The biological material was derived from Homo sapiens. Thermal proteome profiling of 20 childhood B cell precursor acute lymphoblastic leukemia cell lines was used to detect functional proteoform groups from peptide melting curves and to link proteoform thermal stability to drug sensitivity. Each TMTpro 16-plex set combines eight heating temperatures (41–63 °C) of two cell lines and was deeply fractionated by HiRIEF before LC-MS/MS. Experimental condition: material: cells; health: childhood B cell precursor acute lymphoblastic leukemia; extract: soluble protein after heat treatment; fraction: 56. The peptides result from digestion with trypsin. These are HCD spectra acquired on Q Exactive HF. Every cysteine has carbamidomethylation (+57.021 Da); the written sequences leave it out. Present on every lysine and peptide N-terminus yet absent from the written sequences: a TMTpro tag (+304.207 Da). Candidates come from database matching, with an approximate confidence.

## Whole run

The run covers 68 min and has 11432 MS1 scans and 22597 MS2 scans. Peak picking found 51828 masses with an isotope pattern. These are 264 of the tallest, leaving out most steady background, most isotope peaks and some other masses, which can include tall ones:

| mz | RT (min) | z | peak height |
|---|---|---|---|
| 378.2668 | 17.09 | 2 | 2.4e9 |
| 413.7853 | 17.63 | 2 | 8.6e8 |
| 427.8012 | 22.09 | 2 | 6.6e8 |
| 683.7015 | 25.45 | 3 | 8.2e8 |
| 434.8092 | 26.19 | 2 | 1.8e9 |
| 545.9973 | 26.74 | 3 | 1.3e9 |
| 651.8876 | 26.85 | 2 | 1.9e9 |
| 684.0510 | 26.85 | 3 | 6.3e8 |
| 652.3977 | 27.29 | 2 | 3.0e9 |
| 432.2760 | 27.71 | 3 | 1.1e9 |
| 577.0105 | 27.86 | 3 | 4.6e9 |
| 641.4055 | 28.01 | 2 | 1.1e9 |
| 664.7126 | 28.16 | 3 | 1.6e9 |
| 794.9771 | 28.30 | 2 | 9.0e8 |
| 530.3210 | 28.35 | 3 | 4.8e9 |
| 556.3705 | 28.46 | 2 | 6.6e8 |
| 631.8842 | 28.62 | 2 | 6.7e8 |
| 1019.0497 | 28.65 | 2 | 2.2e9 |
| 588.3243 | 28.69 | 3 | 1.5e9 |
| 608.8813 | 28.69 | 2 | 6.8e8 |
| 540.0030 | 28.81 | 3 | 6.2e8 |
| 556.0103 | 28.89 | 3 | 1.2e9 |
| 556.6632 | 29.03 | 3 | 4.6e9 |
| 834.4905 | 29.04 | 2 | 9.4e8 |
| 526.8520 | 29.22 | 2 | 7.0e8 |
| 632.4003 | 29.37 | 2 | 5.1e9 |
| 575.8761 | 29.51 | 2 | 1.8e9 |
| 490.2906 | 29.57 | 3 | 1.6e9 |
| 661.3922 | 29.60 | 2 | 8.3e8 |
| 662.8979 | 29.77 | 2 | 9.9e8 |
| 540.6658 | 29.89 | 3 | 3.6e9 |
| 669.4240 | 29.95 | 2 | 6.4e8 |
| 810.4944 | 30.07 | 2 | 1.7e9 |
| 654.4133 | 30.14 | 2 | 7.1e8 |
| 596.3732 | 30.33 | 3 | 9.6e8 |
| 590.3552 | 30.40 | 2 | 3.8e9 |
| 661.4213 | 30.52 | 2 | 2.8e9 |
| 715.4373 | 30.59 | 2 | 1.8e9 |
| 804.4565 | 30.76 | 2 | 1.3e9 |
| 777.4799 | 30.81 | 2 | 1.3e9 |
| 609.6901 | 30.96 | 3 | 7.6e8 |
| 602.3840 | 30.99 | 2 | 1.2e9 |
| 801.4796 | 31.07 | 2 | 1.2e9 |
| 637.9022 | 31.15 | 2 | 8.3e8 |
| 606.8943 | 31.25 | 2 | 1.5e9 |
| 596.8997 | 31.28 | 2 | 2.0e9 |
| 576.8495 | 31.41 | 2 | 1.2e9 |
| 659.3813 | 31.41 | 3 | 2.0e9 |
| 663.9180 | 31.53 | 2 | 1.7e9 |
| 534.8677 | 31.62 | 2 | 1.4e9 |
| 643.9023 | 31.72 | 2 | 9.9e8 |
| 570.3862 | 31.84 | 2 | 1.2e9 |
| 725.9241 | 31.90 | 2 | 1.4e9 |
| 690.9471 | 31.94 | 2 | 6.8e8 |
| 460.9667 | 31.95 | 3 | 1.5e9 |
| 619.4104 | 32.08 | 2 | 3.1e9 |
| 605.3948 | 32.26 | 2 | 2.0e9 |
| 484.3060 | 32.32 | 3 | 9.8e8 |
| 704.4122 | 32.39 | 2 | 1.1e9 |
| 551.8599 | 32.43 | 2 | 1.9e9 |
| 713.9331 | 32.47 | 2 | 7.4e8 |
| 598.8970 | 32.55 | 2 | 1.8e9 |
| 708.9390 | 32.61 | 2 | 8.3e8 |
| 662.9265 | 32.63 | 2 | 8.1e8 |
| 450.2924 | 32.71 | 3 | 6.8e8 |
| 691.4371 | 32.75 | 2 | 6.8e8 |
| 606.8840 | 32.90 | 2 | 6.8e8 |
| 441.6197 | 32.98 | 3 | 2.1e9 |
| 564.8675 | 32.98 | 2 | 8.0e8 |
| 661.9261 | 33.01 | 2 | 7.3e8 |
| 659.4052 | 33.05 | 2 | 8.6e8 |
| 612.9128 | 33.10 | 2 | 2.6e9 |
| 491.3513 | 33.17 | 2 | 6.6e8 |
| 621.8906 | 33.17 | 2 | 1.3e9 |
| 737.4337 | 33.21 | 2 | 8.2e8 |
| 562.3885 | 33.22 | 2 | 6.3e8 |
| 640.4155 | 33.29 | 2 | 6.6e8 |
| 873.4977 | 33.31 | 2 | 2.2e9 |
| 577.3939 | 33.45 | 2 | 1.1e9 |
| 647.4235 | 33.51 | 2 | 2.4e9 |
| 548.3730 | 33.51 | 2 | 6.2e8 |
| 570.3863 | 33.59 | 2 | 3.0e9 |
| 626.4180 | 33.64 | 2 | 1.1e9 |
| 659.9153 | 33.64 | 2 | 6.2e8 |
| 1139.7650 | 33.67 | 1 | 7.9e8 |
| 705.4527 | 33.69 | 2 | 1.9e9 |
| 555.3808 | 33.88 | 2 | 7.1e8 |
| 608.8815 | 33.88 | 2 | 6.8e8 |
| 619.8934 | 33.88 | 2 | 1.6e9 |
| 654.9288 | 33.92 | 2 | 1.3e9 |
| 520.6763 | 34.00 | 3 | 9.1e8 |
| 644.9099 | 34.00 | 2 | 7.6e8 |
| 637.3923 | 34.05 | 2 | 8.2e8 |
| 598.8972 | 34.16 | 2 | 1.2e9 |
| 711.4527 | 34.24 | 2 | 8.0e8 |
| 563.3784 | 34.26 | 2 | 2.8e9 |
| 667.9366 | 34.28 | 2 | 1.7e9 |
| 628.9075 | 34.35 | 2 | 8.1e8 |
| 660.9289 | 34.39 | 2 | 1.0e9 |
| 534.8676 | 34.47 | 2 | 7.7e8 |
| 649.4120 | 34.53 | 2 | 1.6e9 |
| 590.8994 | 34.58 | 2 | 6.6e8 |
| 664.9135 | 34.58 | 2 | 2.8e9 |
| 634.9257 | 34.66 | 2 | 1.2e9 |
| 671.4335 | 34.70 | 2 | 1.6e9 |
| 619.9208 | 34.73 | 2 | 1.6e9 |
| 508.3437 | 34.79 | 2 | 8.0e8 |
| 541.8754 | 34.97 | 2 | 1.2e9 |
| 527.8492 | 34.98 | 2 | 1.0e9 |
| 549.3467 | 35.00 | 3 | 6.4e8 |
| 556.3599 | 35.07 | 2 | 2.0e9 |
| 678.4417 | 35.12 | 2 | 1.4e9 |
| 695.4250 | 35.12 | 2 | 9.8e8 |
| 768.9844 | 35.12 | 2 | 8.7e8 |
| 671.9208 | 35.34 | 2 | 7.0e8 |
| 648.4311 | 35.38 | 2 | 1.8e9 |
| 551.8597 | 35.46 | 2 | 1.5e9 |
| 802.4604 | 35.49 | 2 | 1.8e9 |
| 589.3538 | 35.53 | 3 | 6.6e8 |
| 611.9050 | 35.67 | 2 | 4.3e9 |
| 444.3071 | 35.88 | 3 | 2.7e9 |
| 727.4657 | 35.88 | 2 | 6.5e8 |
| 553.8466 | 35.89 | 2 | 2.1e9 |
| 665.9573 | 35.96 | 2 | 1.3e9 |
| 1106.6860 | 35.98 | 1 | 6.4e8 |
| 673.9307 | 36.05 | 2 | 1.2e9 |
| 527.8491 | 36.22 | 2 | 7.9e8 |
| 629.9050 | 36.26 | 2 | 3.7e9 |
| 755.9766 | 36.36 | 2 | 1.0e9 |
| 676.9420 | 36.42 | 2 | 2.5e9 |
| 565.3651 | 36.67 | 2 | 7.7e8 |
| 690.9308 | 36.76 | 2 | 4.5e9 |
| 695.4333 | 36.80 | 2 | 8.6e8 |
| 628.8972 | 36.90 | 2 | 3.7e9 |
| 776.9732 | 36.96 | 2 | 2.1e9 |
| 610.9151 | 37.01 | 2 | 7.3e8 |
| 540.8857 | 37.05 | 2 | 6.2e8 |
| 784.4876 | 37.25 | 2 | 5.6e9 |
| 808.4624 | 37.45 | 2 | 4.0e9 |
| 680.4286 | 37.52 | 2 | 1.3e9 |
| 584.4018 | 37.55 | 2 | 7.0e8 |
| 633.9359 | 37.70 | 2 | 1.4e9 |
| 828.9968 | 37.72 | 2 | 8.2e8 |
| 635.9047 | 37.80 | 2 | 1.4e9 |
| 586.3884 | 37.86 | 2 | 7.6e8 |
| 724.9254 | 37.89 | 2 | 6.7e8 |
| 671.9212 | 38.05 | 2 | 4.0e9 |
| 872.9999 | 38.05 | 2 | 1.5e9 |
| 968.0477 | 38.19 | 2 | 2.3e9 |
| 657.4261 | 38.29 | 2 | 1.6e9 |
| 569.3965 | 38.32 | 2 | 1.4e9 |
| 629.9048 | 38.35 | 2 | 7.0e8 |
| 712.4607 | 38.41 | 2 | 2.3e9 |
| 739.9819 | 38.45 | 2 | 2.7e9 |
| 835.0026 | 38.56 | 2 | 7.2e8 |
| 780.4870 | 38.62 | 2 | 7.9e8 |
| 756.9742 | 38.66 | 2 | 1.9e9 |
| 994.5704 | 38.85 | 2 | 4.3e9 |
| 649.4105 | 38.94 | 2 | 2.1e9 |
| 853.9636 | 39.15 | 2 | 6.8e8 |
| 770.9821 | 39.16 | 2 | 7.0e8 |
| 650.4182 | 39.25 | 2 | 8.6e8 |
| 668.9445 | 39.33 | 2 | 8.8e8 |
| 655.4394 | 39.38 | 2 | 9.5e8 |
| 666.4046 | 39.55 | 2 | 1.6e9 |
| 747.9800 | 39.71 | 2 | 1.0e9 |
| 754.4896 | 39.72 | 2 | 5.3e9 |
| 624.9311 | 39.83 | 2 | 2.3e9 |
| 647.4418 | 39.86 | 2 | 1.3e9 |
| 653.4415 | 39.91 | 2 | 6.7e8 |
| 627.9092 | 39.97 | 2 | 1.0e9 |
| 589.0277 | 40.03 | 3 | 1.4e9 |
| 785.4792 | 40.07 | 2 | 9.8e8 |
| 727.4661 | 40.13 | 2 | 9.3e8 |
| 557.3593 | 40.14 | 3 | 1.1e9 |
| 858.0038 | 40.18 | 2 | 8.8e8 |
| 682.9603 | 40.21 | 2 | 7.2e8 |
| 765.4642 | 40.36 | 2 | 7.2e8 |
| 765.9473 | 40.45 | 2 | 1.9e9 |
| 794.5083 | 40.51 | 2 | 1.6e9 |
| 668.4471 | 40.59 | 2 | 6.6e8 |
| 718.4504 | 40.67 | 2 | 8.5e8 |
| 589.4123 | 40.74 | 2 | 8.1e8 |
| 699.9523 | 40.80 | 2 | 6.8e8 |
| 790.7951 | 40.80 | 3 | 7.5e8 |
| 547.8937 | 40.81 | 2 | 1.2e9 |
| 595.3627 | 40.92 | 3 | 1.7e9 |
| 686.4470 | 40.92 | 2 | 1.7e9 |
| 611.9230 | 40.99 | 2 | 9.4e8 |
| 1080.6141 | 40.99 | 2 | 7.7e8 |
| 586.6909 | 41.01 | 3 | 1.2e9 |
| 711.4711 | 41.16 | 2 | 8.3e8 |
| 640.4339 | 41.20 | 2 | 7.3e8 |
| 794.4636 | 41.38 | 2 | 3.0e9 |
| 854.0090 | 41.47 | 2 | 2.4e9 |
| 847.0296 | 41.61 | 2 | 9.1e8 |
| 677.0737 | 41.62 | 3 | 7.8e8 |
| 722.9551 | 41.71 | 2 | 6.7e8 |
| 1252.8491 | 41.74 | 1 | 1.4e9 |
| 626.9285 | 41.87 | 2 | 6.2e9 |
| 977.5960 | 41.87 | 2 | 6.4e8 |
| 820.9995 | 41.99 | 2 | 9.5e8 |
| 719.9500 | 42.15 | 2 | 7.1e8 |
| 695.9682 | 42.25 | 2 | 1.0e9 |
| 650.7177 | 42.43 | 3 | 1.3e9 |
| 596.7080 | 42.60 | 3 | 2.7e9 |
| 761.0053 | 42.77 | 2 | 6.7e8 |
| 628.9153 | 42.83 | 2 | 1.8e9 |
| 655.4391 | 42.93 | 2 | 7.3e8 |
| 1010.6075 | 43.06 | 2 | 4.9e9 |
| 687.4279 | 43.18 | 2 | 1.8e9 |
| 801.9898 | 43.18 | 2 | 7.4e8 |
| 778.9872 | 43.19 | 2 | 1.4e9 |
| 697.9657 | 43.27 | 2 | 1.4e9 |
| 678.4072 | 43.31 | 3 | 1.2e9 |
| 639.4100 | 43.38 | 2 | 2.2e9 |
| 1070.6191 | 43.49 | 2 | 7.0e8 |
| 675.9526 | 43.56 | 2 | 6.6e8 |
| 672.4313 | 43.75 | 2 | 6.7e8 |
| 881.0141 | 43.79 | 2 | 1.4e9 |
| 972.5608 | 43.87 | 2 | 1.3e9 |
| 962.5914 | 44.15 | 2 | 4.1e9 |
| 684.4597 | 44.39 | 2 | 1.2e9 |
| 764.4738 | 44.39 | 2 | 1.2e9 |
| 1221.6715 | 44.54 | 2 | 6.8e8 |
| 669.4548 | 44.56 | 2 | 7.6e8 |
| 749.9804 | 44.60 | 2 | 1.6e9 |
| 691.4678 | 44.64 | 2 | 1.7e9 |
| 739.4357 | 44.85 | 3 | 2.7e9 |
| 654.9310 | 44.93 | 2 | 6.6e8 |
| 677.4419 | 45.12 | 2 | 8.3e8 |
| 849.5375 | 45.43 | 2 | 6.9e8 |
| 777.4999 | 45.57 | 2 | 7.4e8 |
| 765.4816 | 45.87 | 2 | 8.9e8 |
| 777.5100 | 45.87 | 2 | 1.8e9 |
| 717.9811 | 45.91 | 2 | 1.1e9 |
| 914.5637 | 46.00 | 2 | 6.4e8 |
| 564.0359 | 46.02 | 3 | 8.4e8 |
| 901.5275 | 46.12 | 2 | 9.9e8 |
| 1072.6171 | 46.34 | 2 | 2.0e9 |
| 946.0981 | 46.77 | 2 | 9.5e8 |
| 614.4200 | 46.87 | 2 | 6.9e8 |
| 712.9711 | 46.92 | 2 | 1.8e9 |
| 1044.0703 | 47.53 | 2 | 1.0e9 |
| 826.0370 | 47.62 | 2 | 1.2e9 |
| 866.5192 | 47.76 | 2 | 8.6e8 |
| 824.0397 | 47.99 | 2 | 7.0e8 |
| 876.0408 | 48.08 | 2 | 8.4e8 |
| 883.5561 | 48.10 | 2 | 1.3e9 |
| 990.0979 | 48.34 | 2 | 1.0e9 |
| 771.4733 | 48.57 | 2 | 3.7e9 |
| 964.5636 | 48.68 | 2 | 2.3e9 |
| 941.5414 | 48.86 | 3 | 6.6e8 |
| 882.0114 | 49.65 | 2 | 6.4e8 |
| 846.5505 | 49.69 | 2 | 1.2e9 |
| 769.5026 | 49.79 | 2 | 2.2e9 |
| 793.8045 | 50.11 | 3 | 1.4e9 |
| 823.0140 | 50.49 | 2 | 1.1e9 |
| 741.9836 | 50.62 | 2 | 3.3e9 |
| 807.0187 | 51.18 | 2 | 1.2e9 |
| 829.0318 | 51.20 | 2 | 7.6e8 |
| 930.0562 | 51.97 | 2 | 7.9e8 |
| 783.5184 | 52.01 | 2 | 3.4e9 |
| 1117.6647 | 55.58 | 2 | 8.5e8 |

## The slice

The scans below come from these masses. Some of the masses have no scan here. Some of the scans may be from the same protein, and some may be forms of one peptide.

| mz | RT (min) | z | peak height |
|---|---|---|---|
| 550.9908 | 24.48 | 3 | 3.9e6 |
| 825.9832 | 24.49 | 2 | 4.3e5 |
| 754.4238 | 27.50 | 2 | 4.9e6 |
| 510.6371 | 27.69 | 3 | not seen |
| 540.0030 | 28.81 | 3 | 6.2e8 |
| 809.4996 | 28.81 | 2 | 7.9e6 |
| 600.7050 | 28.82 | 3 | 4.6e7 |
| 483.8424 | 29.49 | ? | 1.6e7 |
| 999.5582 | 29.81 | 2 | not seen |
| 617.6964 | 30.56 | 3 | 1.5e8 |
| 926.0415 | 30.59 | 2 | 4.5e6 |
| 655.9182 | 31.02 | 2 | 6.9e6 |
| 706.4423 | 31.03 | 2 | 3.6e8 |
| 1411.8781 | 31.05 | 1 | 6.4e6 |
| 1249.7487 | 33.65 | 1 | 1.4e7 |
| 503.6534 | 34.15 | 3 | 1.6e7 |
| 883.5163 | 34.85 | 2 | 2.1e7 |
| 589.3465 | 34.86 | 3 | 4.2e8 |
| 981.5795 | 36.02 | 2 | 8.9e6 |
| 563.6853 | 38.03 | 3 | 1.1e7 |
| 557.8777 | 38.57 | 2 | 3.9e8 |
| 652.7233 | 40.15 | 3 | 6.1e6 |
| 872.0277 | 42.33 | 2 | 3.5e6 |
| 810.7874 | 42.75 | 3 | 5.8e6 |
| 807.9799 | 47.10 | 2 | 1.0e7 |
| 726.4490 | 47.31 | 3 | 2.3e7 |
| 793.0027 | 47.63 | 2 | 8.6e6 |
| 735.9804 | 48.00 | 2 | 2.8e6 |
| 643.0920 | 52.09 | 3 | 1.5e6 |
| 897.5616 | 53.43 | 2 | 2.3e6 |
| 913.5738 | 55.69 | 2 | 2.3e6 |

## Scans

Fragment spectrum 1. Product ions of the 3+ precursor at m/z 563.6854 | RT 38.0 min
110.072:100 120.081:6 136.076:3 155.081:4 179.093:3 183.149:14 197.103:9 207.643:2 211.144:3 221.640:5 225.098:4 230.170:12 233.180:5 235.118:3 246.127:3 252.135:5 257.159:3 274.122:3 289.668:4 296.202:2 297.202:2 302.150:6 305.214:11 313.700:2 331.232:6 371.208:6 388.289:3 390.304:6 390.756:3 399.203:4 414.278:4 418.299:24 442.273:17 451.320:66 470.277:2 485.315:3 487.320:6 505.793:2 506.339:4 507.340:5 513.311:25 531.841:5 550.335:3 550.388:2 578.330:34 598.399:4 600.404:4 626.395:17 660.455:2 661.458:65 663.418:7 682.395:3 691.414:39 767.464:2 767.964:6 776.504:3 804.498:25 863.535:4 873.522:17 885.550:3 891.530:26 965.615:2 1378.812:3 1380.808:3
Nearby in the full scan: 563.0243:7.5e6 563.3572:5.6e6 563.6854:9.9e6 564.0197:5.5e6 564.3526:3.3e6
Matched peaks: 110.072 -> immonium H; 451.320 -> y1; 661.458 -> y3; 691.414 -> b3; 578.330 -> b2; 891.530 -> b5; 804.498 -> b4; 418.299 -> b1; 873.522 -> b5-H2O; 183.149 -> int(PI-CO); 305.214 -> cleaved tag; 197.103 -> int(SH-CO); 663.418 -> a3; 331.232 -> y3^2; 390.304 -> a1; 225.098 -> int(SH); 863.535 -> a5; 885.550 -> y5; 235.118 -> int(HP); 550.335 -> a2; 246.127 -> int(CI-CO); 776.504 -> a4; 274.122 -> int(CI); 211.144 -> int(PI); 505.793 -> b6-H2O^2
Proposed peptide: ICILSHPIK - very strong
From: Rab GDP dissociation inhibitor beta (GDI2, P50395) (or a close relative)

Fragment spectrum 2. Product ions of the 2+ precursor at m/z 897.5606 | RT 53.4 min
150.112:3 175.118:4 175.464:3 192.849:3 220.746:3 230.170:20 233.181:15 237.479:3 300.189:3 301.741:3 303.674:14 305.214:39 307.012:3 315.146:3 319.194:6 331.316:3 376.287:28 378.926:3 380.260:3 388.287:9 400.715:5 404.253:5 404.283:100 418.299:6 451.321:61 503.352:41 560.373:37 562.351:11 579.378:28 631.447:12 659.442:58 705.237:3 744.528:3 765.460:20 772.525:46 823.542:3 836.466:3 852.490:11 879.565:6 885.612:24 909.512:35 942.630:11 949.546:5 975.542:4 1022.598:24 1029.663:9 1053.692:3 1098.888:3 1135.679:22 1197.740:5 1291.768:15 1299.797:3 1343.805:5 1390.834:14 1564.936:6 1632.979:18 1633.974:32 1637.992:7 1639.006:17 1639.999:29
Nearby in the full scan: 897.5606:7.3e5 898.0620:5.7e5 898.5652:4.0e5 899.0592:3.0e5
Matched peaks: 404.283 -> b1; 451.321 -> y1; 659.442 -> b4; 772.525 -> b5; 503.352 -> b2; 305.214 -> cleaved tag; 560.373 -> b3; 909.512 -> y5; 579.378 -> y2; 376.287 -> a1; 1022.598 -> y6; 885.612 -> b6; 1135.679 -> y7; 765.460 -> y3; 1291.768 -> y9; 1390.834 -> y10; 631.447 -> a4; 942.630 -> b7; 852.490 -> y4; 562.351 -> y2-NH3; 1029.663 -> b8; 1197.740 -> b9-H2O; 1343.805 -> b10; 744.528 -> a5; 315.146 -> int(WQ)
Proposed peptide: VVGVLLGSWQK - very strong
From: 26S proteasome non-ATPase regulatory subunit 7 (PSMD7, P51665)

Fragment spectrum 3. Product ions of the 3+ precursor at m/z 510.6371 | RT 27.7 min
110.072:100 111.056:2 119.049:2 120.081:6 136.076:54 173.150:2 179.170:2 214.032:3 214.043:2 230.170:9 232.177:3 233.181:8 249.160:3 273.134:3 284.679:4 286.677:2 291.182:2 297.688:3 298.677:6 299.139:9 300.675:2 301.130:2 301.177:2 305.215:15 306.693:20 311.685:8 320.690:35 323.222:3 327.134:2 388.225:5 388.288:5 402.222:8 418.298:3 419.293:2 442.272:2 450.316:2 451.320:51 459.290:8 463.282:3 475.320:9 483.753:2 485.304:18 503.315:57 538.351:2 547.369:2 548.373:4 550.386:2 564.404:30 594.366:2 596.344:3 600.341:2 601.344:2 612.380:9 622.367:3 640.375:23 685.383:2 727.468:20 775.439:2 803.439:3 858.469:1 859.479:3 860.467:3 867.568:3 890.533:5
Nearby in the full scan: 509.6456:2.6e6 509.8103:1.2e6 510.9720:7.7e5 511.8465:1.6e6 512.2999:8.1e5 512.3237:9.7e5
Matched peaks: 110.072 -> immonium H; 503.315 -> b2; 136.076 -> immonium Y; 451.320 -> y1; 320.690 -> b3^2; 564.404 -> y2; 640.375 -> b3; 727.468 -> y3; 485.304 -> b2-H2O; 305.215 -> cleaved tag; 299.139 -> int(YY-CO); 475.320 -> a2; 612.380 -> a3; 402.222 -> b4^2; 311.685 -> b3-H2O^2; 890.533 -> y4; 803.439 -> b4; 273.134 -> int(HY-CO); 622.367 -> b3-H2O; 301.130 -> int(HY); 327.134 -> int(YY); 775.439 -> a4; 483.753 -> b5^2
Proposed peptide: PTHYYIK - strong
From: Transformation/transcription domain-associated protein (TRRAP, Q9Y4A5)

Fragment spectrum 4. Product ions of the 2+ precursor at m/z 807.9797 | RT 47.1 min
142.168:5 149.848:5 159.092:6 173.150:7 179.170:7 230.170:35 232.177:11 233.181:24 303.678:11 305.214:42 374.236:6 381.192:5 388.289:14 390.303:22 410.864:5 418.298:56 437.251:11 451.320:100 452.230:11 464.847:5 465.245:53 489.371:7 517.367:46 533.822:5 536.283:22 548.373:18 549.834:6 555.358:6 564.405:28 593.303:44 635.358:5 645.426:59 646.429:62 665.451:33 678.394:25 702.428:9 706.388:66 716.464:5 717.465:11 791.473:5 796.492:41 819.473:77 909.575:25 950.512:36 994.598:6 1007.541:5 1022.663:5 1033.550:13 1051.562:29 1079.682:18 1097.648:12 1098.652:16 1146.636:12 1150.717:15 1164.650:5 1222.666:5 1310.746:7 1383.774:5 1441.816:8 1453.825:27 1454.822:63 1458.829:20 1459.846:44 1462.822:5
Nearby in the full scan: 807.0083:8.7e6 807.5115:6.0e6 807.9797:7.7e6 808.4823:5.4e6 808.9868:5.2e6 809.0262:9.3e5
Matched peaks: 451.320 -> y1; 819.473 -> b5; 706.388 -> b4; 465.245 -> b1; 593.303 -> b3; 305.214 -> cleaved tag; 796.492 -> y4; 950.512 -> b6; 665.451 -> y3; 1051.562 -> b7; 564.405 -> y2; 909.575 -> y5; 678.394 -> a4; 536.283 -> b2; 1079.682 -> y7; 1150.717 -> y8; 1033.550 -> b7-H2O; 1146.636 -> b8-H2O; 437.251 -> a1; 1164.650 -> b8; 791.473 -> a5; 1022.663 -> y6
Proposed peptide: CAGLLMTLK - very strong
From: Argininosuccinate lyase (ASL, P04424)

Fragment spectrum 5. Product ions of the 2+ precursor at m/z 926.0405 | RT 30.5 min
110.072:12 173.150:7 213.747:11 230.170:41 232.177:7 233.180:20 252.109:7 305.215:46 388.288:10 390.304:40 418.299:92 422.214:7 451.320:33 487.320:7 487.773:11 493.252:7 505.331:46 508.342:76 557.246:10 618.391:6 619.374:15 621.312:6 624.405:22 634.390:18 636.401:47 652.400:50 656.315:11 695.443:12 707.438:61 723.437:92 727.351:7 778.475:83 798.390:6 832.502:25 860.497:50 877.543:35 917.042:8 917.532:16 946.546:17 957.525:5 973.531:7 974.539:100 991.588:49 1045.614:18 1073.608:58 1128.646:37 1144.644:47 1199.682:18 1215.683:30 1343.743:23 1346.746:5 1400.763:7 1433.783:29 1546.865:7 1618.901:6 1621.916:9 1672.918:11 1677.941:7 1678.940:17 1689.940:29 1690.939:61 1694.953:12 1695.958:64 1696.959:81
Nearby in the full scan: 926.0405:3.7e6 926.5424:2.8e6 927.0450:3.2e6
Matched peaks: 974.539 -> b6; 723.437 -> b4; 418.299 -> b1; 778.475 -> y5; 508.342 -> y2; 707.438 -> y4; 1073.608 -> b7; 652.400 -> b3; 860.497 -> b5; 991.588 -> y7; 1144.644 -> b8; 636.401 -> y3; 305.215 -> cleaved tag; 505.331 -> b2; 390.304 -> a1; 1128.646 -> y8; 877.543 -> y6; 451.320 -> y1; 1215.683 -> b9; 1433.783 -> y11; 832.502 -> a5; 1343.743 -> b10; 624.405 -> a3; 1199.682 -> y9; 1045.614 -> a7; 634.390 -> b3-H2O; 946.546 -> a6; 917.532 -> parent-NH3^2; 619.374 -> y3-NH3; 695.443 -> a4; 110.072 -> immonium H; 487.773 -> b6^2; 917.042 -> parent-H2O^2; 252.109 -> int(HN); 487.320 -> b2-H2O; 422.214 -> int(AHNV); 1400.763 -> b11; 618.391 -> y3-H2O; 1346.746 -> y10
Proposed peptide: ISFAHNVAAQGK - very strong
From: Rab GDP dissociation inhibitor beta (GDI2, P50395)

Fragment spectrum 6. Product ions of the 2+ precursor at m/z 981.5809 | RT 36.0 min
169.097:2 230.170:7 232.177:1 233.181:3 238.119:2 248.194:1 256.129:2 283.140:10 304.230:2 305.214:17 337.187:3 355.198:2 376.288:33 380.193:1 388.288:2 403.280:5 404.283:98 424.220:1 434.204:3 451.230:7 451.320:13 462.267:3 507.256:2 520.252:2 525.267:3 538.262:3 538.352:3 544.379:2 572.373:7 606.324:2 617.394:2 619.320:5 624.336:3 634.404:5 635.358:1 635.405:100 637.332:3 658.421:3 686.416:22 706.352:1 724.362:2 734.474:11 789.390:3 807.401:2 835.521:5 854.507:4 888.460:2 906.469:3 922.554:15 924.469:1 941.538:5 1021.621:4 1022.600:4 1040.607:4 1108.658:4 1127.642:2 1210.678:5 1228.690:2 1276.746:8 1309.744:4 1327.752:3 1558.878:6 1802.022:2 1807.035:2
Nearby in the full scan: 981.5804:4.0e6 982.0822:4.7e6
Matched peaks: 635.405 -> y3; 404.283 -> b1; 376.288 -> a1; 686.416 -> b4; 305.214 -> cleaved tag; 922.554 -> y6; 451.320 -> y1; 734.474 -> y4; 283.140 -> int(PAN); 1276.746 -> y10; 451.230 -> int(PANPA); 572.373 -> b3; 1558.878 -> y13; 835.521 -> y5; 941.538 -> b7; 1210.678 -> b10-H2O; 1309.744 -> b11-H2O; 1108.658 -> y8; 854.507 -> b6; 1040.607 -> b8; 1022.600 -> b8-H2O; 1021.621 -> y7; 538.352 -> y2; 538.262 -> int(PANPAS); 1327.752 -> b11; 658.421 -> a4; 1127.642 -> b9; 1228.690 -> b10; 238.119 -> int(PAS-H2O); 169.097 -> int(PA); 544.379 -> a3; 617.394 -> y3-H2O; 256.129 -> int(PAS); 355.198 -> int(PASV); 380.193 -> int(PANP)
Proposed peptide: VPANPASVSTVPSK - very strong
From: Mitochondrial antiviral-signaling protein (MAVS, Q7Z434)

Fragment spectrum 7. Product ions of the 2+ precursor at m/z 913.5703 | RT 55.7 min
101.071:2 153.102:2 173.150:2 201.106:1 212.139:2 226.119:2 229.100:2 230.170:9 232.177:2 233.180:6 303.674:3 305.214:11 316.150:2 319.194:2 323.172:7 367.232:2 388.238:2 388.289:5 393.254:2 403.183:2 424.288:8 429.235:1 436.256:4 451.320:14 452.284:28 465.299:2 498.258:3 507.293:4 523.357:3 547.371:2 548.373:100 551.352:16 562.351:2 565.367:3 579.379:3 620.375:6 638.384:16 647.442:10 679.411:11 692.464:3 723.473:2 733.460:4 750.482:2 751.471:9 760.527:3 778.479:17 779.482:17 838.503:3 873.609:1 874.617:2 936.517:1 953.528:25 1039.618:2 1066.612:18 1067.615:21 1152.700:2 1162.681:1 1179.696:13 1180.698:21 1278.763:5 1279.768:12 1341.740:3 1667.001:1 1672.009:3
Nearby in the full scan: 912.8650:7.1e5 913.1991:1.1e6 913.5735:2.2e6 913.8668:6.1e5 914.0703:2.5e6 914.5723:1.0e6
Matched peaks: 548.373 -> y2; 452.284 -> b1; 953.528 -> b6; 1067.615 -> b7 M+1; 1066.612 -> b7; 638.384 -> b3; 551.352 -> b2; 451.320 -> y1; 1179.696 -> b8; 679.411 -> y10-NH3^2; 305.214 -> cleaved tag; 647.442 -> y3; 751.471 -> b4; 424.288 -> a1; 620.375 -> b3-H2O; 1278.763 -> b9; 733.460 -> b4-H2O; 838.503 -> b5; 760.527 -> y4; 523.357 -> a2; 316.150 -> int(ISD); 723.473 -> a4; 403.183 -> int(SISD); 429.235 -> int(ISDL); 873.609 -> y5
Proposed peptide: FVSISDLLVPK - very strong
From: Rab GDP dissociation inhibitor beta (GDI2, P50395)

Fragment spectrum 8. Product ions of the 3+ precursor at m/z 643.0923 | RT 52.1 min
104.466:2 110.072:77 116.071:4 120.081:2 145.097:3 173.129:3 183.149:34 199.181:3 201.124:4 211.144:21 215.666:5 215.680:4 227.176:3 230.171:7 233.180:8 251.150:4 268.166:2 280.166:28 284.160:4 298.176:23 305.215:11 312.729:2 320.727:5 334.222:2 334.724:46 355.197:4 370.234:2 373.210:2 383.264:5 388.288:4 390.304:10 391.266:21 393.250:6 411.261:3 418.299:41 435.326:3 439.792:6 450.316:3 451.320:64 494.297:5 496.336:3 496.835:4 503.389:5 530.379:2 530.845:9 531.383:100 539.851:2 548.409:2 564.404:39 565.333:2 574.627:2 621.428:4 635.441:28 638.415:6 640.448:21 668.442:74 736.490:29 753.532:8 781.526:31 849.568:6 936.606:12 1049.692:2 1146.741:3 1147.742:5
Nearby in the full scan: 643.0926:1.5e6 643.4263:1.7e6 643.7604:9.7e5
Matched peaks: 531.383 -> b2; 110.072 -> immonium H; 668.442 -> b3; 451.320 -> y1; 334.724 -> b3^2; 418.299 -> b1; 564.404 -> y2; 183.149 -> int(LP-CO); 781.526 -> b4; 736.490 -> y4; 280.166 -> int(PLS-H2O); 635.441 -> y3; 298.176 -> int(PLS); 640.448 -> a3; 391.266 -> b4^2; 211.144 -> int(LP); 936.606 -> y6; 305.215 -> cleaved tag; 390.304 -> a1; 530.845 -> b7-H2O^2; 753.532 -> a4; 849.568 -> y5; 439.792 -> b5^2; 503.389 -> a2; 251.150 -> int(LH); 201.124 -> int(LS); 496.835 -> b6^2 M+1; 411.261 -> int(LPLS); 173.129 -> int(LS-CO); 1146.741 -> y8; 496.336 -> b6^2; 539.851 -> b7^2; 373.210 -> int(SLTA); 1049.692 -> y7
Proposed peptide: LLHLPLSLTALK - very strong
From: Leucine-rich repeat-containing protein 1 (LRRC1, Q9BTT6)

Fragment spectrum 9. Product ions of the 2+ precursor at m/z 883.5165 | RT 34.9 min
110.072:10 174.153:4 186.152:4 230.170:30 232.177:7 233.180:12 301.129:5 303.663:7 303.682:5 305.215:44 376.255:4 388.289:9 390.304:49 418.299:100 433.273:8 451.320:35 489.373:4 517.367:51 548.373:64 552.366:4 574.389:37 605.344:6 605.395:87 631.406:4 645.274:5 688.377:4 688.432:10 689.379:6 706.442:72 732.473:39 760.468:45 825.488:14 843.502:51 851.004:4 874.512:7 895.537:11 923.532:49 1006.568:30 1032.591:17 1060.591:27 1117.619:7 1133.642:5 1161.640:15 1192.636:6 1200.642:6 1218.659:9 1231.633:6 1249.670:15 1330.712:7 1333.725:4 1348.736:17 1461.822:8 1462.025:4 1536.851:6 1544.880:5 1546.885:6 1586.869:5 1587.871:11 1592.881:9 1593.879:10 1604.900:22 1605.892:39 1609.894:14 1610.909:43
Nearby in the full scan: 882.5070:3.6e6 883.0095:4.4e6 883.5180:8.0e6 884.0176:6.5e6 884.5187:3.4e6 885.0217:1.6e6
Matched peaks: 418.299 -> b1; 605.395 -> y3; 706.442 -> y4; 548.373 -> y2; 843.502 -> y5; 517.367 -> b2; 390.304 -> a1; 923.532 -> b5; 760.468 -> b4; 305.215 -> cleaved tag; 732.473 -> a4; 574.389 -> b3; 451.320 -> y1; 1006.568 -> y6; 1060.591 -> b6; 1348.736 -> y9; 1032.591 -> a6; 1249.670 -> y8; 1161.640 -> b7; 825.488 -> y5-H2O; 895.537 -> a5; 688.432 -> y4-H2O; 110.072 -> immonium H; 1218.659 -> b8; 874.512 -> parent-H2O^2; 1200.642 -> b8-H2O; 1192.636 -> y7; 301.129 -> int(YH); 1133.642 -> a7; 489.373 -> a2
Proposed peptide: IVGWYHTGPK - very strong
From: 26S proteasome non-ATPase regulatory subunit 7 (PSMD7, P51665)

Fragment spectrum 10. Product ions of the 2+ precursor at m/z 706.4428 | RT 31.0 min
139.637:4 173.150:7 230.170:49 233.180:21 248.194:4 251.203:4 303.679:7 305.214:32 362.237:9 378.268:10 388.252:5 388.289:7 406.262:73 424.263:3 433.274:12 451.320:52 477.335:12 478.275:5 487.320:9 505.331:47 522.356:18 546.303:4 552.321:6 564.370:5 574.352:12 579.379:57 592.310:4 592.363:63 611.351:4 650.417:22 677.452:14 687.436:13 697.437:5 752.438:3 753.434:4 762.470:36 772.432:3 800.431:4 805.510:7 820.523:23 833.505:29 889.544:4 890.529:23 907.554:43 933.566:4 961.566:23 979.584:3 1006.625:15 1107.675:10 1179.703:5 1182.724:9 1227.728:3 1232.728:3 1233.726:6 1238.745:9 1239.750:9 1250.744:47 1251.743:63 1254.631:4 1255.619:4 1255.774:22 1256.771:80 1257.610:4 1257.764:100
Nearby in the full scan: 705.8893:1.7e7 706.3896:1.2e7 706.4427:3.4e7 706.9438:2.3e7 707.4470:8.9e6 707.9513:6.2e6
Matched peaks: 406.262 -> b1; 592.363 -> b3; 579.379 -> y3; 451.320 -> y1; 505.331 -> b2; 907.554 -> y7; 762.470 -> b5; 305.214 -> cleaved tag; 833.505 -> b6; 961.566 -> b8; 820.523 -> y6; 890.529 -> b7; 650.417 -> y4; 522.356 -> y2; 1006.625 -> y8; 687.436 -> b4-H2O; 574.352 -> b3-H2O; 477.335 -> a2; 378.268 -> a1; 487.320 -> b2-H2O; 805.510 -> a6; 564.370 -> a3; 697.437 -> parent-H2O^2; 933.566 -> a8; 889.544 -> y7-H2O
Proposed peptide: TVSLGAGAK - very strong
From: Nucleophosmin (NPM1, P06748)

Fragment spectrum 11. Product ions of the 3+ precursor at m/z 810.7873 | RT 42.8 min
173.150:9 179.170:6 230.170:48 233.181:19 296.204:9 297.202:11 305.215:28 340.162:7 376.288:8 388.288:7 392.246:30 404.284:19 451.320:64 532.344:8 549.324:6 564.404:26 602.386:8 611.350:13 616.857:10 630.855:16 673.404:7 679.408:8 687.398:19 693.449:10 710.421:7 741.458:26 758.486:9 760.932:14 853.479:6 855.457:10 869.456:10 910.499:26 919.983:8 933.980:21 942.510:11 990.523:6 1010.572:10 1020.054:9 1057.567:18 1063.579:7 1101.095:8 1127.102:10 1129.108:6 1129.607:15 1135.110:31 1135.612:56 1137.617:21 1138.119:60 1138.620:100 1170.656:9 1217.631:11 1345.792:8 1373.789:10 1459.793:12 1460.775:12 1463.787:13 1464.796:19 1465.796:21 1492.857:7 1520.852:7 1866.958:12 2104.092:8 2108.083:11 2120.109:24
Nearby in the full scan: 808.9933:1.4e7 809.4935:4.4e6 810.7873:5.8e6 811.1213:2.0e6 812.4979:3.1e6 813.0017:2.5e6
Matched peaks: 451.320 -> y1; 392.246 -> b1; 305.215 -> cleaved tag; 741.458 -> b4-NH3; 564.404 -> y2; 910.499 -> y5; 933.980 -> b13^2; 687.398 -> b9^2; 1057.567 -> y6; 630.855 -> b8^2; 760.932 -> b10^2; 1866.958 -> b13; 693.449 -> y3; 1373.789 -> b9; 869.456 -> b12^2; 1020.054 -> y14^2; 1170.656 -> y7; 758.486 -> b4; 602.386 -> b3; 1345.792 -> a9; 1492.857 -> a10; 340.162 -> int(PQN); 1520.852 -> b10; 549.324 -> b7^2; 990.523 -> b14^2; 853.479 -> y4
Proposed peptide: SPLRPQNYLFGCELK - very strong
From: Nucleophosmin (NPM1, P06748)

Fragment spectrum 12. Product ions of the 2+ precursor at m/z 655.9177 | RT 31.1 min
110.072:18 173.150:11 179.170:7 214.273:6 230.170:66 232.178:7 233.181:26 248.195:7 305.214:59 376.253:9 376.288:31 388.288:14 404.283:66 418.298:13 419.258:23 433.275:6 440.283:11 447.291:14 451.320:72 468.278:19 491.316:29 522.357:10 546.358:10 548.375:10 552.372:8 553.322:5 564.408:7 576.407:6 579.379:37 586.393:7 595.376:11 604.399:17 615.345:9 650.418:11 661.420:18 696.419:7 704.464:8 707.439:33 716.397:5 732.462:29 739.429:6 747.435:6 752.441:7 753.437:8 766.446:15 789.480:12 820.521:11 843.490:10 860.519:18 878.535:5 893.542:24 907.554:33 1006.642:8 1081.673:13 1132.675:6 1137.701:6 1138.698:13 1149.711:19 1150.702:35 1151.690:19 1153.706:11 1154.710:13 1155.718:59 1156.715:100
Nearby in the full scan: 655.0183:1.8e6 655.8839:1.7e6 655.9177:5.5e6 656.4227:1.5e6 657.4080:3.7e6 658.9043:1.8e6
Compared with scan 10, this peptide measures about 101.05 Da lighter. The two peak together, so the shorter may have broken off the longer in the ion source. Recurring here: scan 10's y1, y2, y3, y4, y6 and y7. Moved by the same mass: that scan's b2 to 404.283 (b1 here), b3 to 491.316 (b2 here), b5 to 661.420 (b4 here), b6 to 732.462 (b5 here), b7 to 789.480 (b6 here).
Matched peaks: 451.320 -> y1; 404.283 -> b1; 305.214 -> cleaved tag; 579.379 -> y3; 707.439 -> y5; 907.554 -> y7; 376.288 -> a1; 491.316 -> b2; 732.462 -> b5; 860.519 -> b7; 661.420 -> b4; 604.399 -> b3; 789.480 -> b6; 820.521 -> y6; 650.418 -> y4; 522.357 -> y2; 704.464 -> a5; 586.393 -> b3-H2O; 576.407 -> a3
Proposed peptide: VSLGAGAK - very strong
From: Nucleophosmin (NPM1, P06748)

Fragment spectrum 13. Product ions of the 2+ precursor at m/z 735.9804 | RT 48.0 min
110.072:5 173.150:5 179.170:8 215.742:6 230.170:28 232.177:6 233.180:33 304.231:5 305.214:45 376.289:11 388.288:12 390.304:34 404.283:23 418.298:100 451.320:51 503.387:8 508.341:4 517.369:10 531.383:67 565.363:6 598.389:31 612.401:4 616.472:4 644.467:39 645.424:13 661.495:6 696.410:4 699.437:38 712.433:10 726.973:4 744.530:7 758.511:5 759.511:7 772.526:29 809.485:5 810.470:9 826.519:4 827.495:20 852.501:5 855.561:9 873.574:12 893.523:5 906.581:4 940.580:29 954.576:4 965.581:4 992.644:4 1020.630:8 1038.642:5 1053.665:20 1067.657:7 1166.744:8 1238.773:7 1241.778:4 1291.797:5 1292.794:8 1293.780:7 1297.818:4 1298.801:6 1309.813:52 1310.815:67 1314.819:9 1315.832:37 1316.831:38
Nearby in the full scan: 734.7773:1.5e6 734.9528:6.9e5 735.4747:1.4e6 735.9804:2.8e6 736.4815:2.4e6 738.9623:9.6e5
Matched peaks: 418.298 -> b1; 531.383 -> b2; 451.320 -> y1; 305.214 -> cleaved tag; 644.467 -> b3; 699.437 -> y3; 390.304 -> a1; 598.389 -> y2; 940.580 -> y5; 772.526 -> b4; 827.495 -> y4; 1053.665 -> y6; 873.574 -> b5; 810.470 -> y4-NH3; 855.561 -> b5-H2O; 503.387 -> a2; 744.530 -> a4; 809.485 -> y4-H2O; 616.472 -> a3; 726.973 -> parent-H2O^2
Proposed peptide: LILQTFK - very strong
From: Programmed cell death protein 10 (PDCD10, Q9BUL8)

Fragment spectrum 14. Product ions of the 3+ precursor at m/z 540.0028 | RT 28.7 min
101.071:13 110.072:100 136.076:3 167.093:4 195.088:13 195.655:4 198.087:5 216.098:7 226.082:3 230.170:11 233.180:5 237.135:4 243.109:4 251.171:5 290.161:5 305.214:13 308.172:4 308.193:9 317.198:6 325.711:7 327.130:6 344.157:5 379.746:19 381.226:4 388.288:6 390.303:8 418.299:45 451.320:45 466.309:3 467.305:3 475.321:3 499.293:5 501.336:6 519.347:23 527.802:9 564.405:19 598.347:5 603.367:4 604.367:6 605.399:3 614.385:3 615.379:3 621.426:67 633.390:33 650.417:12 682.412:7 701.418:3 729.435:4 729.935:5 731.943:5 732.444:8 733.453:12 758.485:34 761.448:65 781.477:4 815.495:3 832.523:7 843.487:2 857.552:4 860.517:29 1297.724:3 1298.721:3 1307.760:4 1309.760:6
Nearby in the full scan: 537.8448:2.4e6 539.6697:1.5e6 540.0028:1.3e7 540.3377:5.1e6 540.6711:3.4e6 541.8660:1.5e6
Matched peaks: 110.072 -> immonium H; 621.426 -> y3; 761.448 -> b4; 451.320 -> y1; 418.299 -> b1; 758.485 -> y4; 633.390 -> b3; 860.517 -> b5; 519.347 -> b2; 564.405 -> y2; 379.746 -> y4^2; 305.214 -> cleaved tag; 101.071 -> immonium Q; 195.088 -> int(HG); 733.453 -> a4; 527.802 -> b7^2; 390.303 -> a1; 832.523 -> a5; 216.098 -> int(TN); 501.336 -> b2-H2O; 198.087 -> int(TN-H2O); 499.293 -> b6^2; 344.157 -> int(TNQ); 308.172 -> int(HGL); 857.552 -> y5; 243.109 -> int(NQ); 167.093 -> int(HG-CO); 237.135 -> int(VH); 605.399 -> a3; 615.379 -> b3-H2O; 843.487 -> b5-NH3
Proposed peptide: ITNQVHGLK - very strong
From: 26S proteasome non-ATPase regulatory subunit 7 (PSMD7, P51665)

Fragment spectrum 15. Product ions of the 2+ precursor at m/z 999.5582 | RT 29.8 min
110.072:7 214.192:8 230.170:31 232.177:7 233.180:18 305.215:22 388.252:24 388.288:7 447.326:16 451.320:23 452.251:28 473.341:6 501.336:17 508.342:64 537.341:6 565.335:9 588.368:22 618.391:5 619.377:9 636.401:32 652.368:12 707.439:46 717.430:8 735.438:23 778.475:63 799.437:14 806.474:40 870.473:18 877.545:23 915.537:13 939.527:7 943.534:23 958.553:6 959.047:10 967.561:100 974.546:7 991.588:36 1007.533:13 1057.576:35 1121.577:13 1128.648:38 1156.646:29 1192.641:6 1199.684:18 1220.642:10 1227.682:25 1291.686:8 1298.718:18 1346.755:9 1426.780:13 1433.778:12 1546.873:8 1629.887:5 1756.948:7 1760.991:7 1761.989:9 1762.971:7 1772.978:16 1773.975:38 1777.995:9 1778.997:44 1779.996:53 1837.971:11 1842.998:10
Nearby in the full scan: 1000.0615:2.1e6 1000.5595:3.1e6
Relative to scan 5, this peptide measures about 147.04 Da heavier. The peaks in common include that scan's y4, y5, y6, y7, y8, y9, y10 and y11. Moved by the same mass: scan 5's b1 to 565.335 (b2 here), b2 to 652.368 (b3 here), b3 to 799.437 (b4 here), b4 to 870.473 (b5 here), b5 to 1007.533 (b6 here).
Matched peaks: 967.561 -> parent-CH4SO^2; 508.342 -> y2; 778.475 -> y5; 707.439 -> y4; 806.474 -> b5-CH4SO; 1128.648 -> y8; 991.588 -> y7; 1057.576 -> b7-CH4SO; 636.401 -> y3; 1156.646 -> b8-CH4SO; 452.251 -> b1; 1227.682 -> b9-CH4SO; 735.438 -> b4-CH4SO; 877.545 -> y6; 943.534 -> b6-CH4SO; 451.320 -> y1; 588.368 -> b3-CH4SO; 305.215 -> cleaved tag; 1199.684 -> y9; 870.473 -> b5; 1298.718 -> b10-CH4SO; 501.336 -> b2-CH4SO; 799.437 -> b4; 1007.533 -> b6; 1426.780 -> b11-CH4SO; 1121.577 -> b7; 1433.778 -> y11; 652.368 -> b3; 1220.642 -> b8; 565.335 -> b2; 1346.755 -> y10; 619.377 -> y3-NH3; 1546.873 -> y12; 1291.686 -> b9; 110.072 -> immonium H; 537.341 -> a2; 618.391 -> y3-H2O
Proposed peptide: M(ox)ISFAHNVAAQGK - very strong
From: Rab GDP dissociation inhibitor beta (GDI2, P50395)

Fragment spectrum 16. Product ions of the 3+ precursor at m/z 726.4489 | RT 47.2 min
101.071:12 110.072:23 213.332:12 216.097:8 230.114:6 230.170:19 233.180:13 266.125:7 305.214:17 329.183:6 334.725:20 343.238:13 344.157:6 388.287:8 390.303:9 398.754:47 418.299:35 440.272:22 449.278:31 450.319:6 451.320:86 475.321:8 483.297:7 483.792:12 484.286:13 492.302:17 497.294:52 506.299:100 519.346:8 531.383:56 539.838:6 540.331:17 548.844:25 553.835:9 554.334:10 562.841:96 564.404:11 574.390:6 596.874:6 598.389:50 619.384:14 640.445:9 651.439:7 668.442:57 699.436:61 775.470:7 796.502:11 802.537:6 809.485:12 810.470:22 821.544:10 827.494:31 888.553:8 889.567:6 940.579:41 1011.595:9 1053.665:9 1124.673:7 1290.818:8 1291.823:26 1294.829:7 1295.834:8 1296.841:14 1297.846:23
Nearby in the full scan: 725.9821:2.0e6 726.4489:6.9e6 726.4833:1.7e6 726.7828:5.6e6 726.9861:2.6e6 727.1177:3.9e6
Relative to scan 13, this peptide measures about 706.38 Da heavier. The peaks in common include that scan's b1, b2, y1, y2, y3, y4, y5 and y6.
Matched peaks: 506.299 -> b6^2; 562.841 -> b7^2; 451.320 -> y1; 699.436 -> y3; 668.442 -> b3; 531.383 -> b2; 497.294 -> b6-H2O^2; 598.389 -> y2; 398.754 -> b4^2; 940.579 -> y5; 418.299 -> b1; 449.278 -> b5^2; 827.494 -> y4; 110.072 -> immonium H; 810.470 -> y4-NH3; 440.272 -> b5-H2O^2; 334.725 -> b3^2; 305.214 -> cleaved tag; 619.384 -> b8^2; 101.071 -> immonium Q; 809.485 -> y4-H2O; 796.502 -> b4; 554.334 -> b7-NH3^2; 640.445 -> a3; 553.835 -> b7-H2O^2; 1053.665 -> y6; 390.303 -> a1; 1011.595 -> b6; 216.097 -> int(TN); 1124.673 -> b7; 266.125 -> int(HQ); 344.157 -> int(QTN); 329.183 -> int(TNL); 230.114 -> int(QT)
Proposed peptide: LIHQTNLILQTFK - very strong
From: Programmed cell death protein 10 (PDCD10, Q9BUL8)

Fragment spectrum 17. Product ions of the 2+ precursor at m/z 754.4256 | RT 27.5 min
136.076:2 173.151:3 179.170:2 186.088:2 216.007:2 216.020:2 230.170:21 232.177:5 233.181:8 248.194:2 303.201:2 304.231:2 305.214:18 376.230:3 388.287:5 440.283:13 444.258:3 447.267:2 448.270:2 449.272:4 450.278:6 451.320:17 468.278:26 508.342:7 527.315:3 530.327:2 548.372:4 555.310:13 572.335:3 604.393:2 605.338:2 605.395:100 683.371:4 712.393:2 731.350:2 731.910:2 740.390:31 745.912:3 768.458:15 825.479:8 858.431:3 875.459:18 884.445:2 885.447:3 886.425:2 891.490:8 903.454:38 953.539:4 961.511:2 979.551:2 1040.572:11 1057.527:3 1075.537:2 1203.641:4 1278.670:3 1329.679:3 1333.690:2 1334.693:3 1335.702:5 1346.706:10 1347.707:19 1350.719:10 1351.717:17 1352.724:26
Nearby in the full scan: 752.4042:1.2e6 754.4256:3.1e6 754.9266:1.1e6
Matched peaks: 468.278 -> b1; 305.214 -> cleaved tag; 451.320 -> y1; 440.283 -> a1; 555.310 -> b2; 1040.572 -> y6; 825.479 -> y4; 683.371 -> b3; 953.539 -> y5; 1057.527 -> b6; 745.912 -> parent-NH3^2; 527.315 -> a2; 136.076 -> immonium Y
Proposed peptide: YSQQM(ox)VK - weak
From: Transformation/transcription domain-associated protein (TRRAP, Q9Y4A5), if the peptide is right

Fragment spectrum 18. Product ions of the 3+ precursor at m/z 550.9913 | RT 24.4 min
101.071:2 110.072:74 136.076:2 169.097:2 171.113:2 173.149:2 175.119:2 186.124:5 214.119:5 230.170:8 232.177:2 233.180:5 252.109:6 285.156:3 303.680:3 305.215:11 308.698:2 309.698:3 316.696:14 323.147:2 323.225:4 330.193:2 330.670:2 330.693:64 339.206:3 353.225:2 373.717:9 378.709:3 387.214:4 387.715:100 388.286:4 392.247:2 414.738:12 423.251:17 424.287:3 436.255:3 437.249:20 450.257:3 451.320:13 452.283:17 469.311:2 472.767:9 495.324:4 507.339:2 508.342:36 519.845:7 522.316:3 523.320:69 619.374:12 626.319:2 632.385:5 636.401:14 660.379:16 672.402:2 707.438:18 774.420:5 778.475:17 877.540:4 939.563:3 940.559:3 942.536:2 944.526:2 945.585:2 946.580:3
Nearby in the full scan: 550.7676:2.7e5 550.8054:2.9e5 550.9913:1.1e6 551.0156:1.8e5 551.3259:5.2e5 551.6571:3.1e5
Against scan 5, this peptide measures about 200.11 Da lighter. The peaks in common include that scan's y1, y2, y3, y4, y5 and y6. Moved by the same mass, divided by the ion's charge: scan 5's b3 to 452.283 (b1 here), b4 to 523.320 (b2 here), b5 to 660.379 (b3 here), b6 to 774.420 (b4 here), b6^2 to 387.715 (b4^2 here).
Matched peaks: 387.715 -> b4^2; 110.072 -> immonium H; 523.320 -> b2; 330.693 -> b3^2; 508.342 -> y2; 437.249 -> b5^2; 707.438 -> y4; 778.475 -> y5; 452.283 -> b1; 660.379 -> b3; 636.401 -> y3; 451.320 -> y1; 619.374 -> y3-NH3; 305.215 -> cleaved tag; 472.767 -> b6^2; 252.109 -> int(HN); 214.119 -> int(NV); 186.124 -> int(NV-CO); 774.420 -> b4; 632.385 -> a3; 495.324 -> a2; 877.540 -> y6; 424.287 -> a1; 378.709 -> b4-H2O^2; 285.156 -> int(NVA); 171.113 -> int(VA); 323.147 -> int(AHN); 944.526 -> b6; 101.071 -> immonium Q
Proposed peptide: FAHNVAAQGK - very strong
From: Rab GDP dissociation inhibitor beta (GDI2, P50395)

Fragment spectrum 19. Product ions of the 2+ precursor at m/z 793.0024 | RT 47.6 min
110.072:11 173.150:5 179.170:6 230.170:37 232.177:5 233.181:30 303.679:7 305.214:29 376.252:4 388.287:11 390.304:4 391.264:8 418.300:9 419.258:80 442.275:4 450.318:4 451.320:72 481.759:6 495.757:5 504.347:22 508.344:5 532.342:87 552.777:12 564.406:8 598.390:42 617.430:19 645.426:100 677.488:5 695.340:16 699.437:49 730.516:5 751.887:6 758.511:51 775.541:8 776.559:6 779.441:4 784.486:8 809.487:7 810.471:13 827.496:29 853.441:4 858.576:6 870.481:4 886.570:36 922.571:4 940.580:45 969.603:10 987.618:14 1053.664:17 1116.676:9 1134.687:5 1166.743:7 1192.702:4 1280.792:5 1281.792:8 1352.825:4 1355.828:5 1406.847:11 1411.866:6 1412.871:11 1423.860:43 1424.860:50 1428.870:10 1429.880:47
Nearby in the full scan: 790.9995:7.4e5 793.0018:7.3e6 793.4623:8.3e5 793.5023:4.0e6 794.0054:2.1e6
Relative to scan 13, this peptide measures about 114.04 Da heavier. Shared peaks include scan 13's y1, y2, y3, y4, y5 and y6. Moved by the same mass: that scan's b1 to 532.342 (b2 here), b2 to 645.426 (b3 here), b3 to 758.511 (b4 here), b4 to 886.570 (b5 here), b5 to 987.618 (b6 here).
Matched peaks: 645.426 -> b3; 532.342 -> b2; 419.258 -> b1; 451.320 -> y1; 758.511 -> b4; 699.437 -> y3; 940.580 -> y5; 598.390 -> y2; 886.570 -> b5; 305.214 -> cleaved tag; 827.496 -> y4; 504.347 -> a2; 617.430 -> a3; 1053.664 -> y6; 987.618 -> b6; 810.471 -> y4-NH3; 969.603 -> b6-H2O; 1116.676 -> b7-H2O; 391.264 -> a1; 784.486 -> parent-NH3^2; 809.487 -> y4-H2O; 1166.743 -> y7; 858.576 -> a5; 730.516 -> a4; 1134.687 -> b7; 922.571 -> y5-H2O
Proposed peptide: NLILQTFK - very strong
From: Programmed cell death protein 10 (PDCD10, Q9BUL8)

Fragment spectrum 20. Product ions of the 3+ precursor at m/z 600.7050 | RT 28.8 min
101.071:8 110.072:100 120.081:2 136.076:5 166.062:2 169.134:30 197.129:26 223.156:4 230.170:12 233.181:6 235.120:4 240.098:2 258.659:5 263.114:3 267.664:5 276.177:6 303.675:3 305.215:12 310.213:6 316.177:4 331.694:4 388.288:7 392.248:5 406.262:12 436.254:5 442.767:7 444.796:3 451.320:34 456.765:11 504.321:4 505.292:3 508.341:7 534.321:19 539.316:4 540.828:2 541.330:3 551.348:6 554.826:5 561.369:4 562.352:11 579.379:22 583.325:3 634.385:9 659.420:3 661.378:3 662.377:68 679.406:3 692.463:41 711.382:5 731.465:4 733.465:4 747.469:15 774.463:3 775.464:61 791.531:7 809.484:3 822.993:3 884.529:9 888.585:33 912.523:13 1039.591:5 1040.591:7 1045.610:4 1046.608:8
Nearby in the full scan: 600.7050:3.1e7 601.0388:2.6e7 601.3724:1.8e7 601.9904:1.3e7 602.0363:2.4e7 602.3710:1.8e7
Matched peaks: 110.072 -> immonium H; 662.377 -> b3; 775.464 -> b4; 692.463 -> y3; 451.320 -> y1; 888.585 -> y5; 169.134 -> int(PV-CO); 197.129 -> int(PV); 579.379 -> y2; 534.321 -> b2; 747.469 -> a4; 912.523 -> b5; 406.262 -> b1; 305.215 -> cleaved tag; 562.352 -> y2-NH3; 456.765 -> b5^2; 634.385 -> a3; 884.529 -> a5; 101.071 -> immonium Q; 791.531 -> y4; 310.213 -> int(PVL); 554.826 -> b7^2; 235.120 -> int(HP); 561.369 -> y2-H2O; 444.796 -> y5^2; 505.292 -> b6^2
Proposed peptide: TQQLHPVLQK - very strong
From: Nuclear speckle splicing regulatory protein 1 (NSRP1, Q9H0G5)

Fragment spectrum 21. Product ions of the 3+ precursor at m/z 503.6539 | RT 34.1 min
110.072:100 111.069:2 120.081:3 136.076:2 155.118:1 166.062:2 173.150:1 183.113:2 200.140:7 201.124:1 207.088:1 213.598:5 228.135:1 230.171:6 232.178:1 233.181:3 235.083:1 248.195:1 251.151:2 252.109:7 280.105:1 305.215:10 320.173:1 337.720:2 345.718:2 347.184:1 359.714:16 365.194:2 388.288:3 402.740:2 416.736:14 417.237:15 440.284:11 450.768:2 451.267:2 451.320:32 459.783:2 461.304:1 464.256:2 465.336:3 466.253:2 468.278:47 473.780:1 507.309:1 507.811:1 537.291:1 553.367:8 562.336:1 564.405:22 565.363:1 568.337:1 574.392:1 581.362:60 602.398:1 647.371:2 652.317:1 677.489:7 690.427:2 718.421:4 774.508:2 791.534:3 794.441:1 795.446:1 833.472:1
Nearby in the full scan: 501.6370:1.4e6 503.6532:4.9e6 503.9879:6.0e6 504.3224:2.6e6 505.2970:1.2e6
Matched peaks: 110.072 -> immonium H; 581.362 -> b2; 468.278 -> b1; 451.320 -> y1; 564.405 -> y2; 359.714 -> b3^2; 417.237 -> b4^2 M+1; 416.736 -> b4^2; 440.284 -> a1; 305.215 -> cleaved tag; 553.367 -> a2; 200.140 -> int(NL-CO); 677.489 -> y3; 252.109 -> int(HN); 718.421 -> b3; 791.534 -> y4; 365.194 -> int(IHN); 774.508 -> y4-NH3; 690.427 -> a3; 251.151 -> int(IH); 136.076 -> immonium Y; 228.135 -> int(NL)
Proposed peptide: YIHNLLK - strong
From: Nuclear speckle splicing regulatory protein 1 (NSRP1, Q9H0G5)

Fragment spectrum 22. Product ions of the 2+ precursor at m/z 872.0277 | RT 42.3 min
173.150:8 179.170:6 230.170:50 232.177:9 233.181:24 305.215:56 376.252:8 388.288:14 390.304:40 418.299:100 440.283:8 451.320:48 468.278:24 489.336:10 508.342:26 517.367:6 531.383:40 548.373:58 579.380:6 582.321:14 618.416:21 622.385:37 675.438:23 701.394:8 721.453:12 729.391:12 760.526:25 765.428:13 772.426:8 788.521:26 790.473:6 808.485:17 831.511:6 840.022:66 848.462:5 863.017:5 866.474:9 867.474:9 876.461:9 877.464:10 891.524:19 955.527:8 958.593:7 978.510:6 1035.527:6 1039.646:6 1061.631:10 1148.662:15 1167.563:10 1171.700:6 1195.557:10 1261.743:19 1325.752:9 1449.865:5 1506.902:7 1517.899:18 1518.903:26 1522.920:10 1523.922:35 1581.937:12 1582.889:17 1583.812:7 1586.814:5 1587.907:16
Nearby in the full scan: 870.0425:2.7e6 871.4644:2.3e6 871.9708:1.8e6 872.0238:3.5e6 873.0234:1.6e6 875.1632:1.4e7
Matched peaks: 418.299 -> b1; 840.022 -> parent-CH4SO^2; 305.215 -> cleaved tag; 451.320 -> y1; 390.304 -> a1; 531.383 -> b2; 622.385 -> y3; 788.521 -> b5; 508.342 -> y2; 760.526 -> a5; 675.438 -> b4; 618.416 -> b3; 1261.743 -> y10-CH4SO; 891.524 -> y6-CH4SO; 808.485 -> y5; 1148.662 -> y9-CH4SO; 721.453 -> y4; 1061.631 -> y8-CH4SO; 1325.752 -> y10; 955.527 -> y6; 958.593 -> b7-CH4SO; 790.473 -> y5-H2O; 1171.700 -> b9-CH4SO; 863.017 -> parent-H2O^2
Proposed peptide: ILSGIM(ox)SVNGK - strong
From: Rab GDP dissociation inhibitor beta (GDI2, P50395) (or a close relative)

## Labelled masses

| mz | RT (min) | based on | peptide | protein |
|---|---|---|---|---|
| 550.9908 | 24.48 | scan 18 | FAHNVAAQGK | GDI2 |
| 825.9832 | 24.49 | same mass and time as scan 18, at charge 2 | FAHNVAAQGK | GDI2 |
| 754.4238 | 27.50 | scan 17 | YSQQM(ox)VK (only a guess) | TRRAP, if the peptide is right |
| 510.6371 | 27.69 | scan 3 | PTHYYIK | TRRAP |
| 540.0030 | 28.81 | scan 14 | ITNQVHGLK | PSMD7 |
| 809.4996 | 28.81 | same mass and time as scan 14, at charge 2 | ITNQVHGLK | PSMD7 |
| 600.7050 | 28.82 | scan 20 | TQQLHPVLQK | NSRP1 |
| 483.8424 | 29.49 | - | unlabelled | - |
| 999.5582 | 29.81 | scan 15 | M(ox)ISFAHNVAAQGK | GDI2 |
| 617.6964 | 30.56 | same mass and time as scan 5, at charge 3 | ISFAHNVAAQGK | GDI2 |
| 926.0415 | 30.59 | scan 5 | ISFAHNVAAQGK | GDI2 |
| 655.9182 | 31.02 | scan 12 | VSLGAGAK | NPM1 |
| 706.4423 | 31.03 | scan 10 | TVSLGAGAK | NPM1 |
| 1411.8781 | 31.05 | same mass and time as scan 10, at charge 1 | TVSLGAGAK | NPM1 |
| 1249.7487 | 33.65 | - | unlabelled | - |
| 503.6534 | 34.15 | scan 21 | YIHNLLK | NSRP1 |
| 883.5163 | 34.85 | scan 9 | IVGWYHTGPK | PSMD7 |
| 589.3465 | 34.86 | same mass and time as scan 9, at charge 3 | IVGWYHTGPK | PSMD7 |
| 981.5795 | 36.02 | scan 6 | VPANPASVSTVPSK | MAVS |
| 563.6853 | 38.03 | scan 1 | ICILSHPIK | GDI2 (or a close relative) |
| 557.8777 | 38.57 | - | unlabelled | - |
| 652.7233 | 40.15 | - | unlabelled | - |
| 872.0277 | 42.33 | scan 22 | ILSGIM(ox)SVNGK | GDI2 (or a close relative) |
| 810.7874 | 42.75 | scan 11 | SPLRPQNYLFGCELK | NPM1 |
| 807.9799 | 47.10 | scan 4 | CAGLLMTLK | ASL |
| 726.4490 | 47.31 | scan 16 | LIHQTNLILQTFK | PDCD10 |
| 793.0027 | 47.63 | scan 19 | NLILQTFK | PDCD10 |
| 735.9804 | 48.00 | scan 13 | LILQTFK | PDCD10 |
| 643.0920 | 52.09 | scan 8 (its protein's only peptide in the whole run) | LLHLPLSLTALK | LRRC1 (rests on one peptide) |
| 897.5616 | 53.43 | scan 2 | VVGVLLGSWQK | PSMD7 |
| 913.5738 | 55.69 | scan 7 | FVSISDLLVPK | GDI2 |

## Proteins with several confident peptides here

- Scans 1, 5, 7, 15, 18 and 22: 6 peptides of Rab GDP dissociation inhibitor beta (GDI2, P50395). These scans cover residues 18-28, 301-309, 336-348 and 380-390 of its 445 residues. 2 of the peptides could also come from a close relative.
- Scans 2, 9 and 14: 3 peptides of 26S proteasome non-ATPase regulatory subunit 7 (PSMD7, P51665). These scans cover residues 35-45, 91-100 and 191-199 of its 324 residues.
- Scans 10, 11 and 12: 3 peptides of Nucleophosmin (NPM1, P06748). These scans cover residues 10-24 and 46-54 of its 294 residues.
- Scans 13, 16 and 19: 3 peptides of Programmed cell death protein 10 (PDCD10, Q9BUL8). These scans cover residues 197-209 of its 212 residues.
- Scans 20 and 21: 2 peptides of Nuclear speckle splicing regulatory protein 1 (NSRP1, Q9H0G5). These scans cover residues 16-25 and 103-109 of its 558 residues.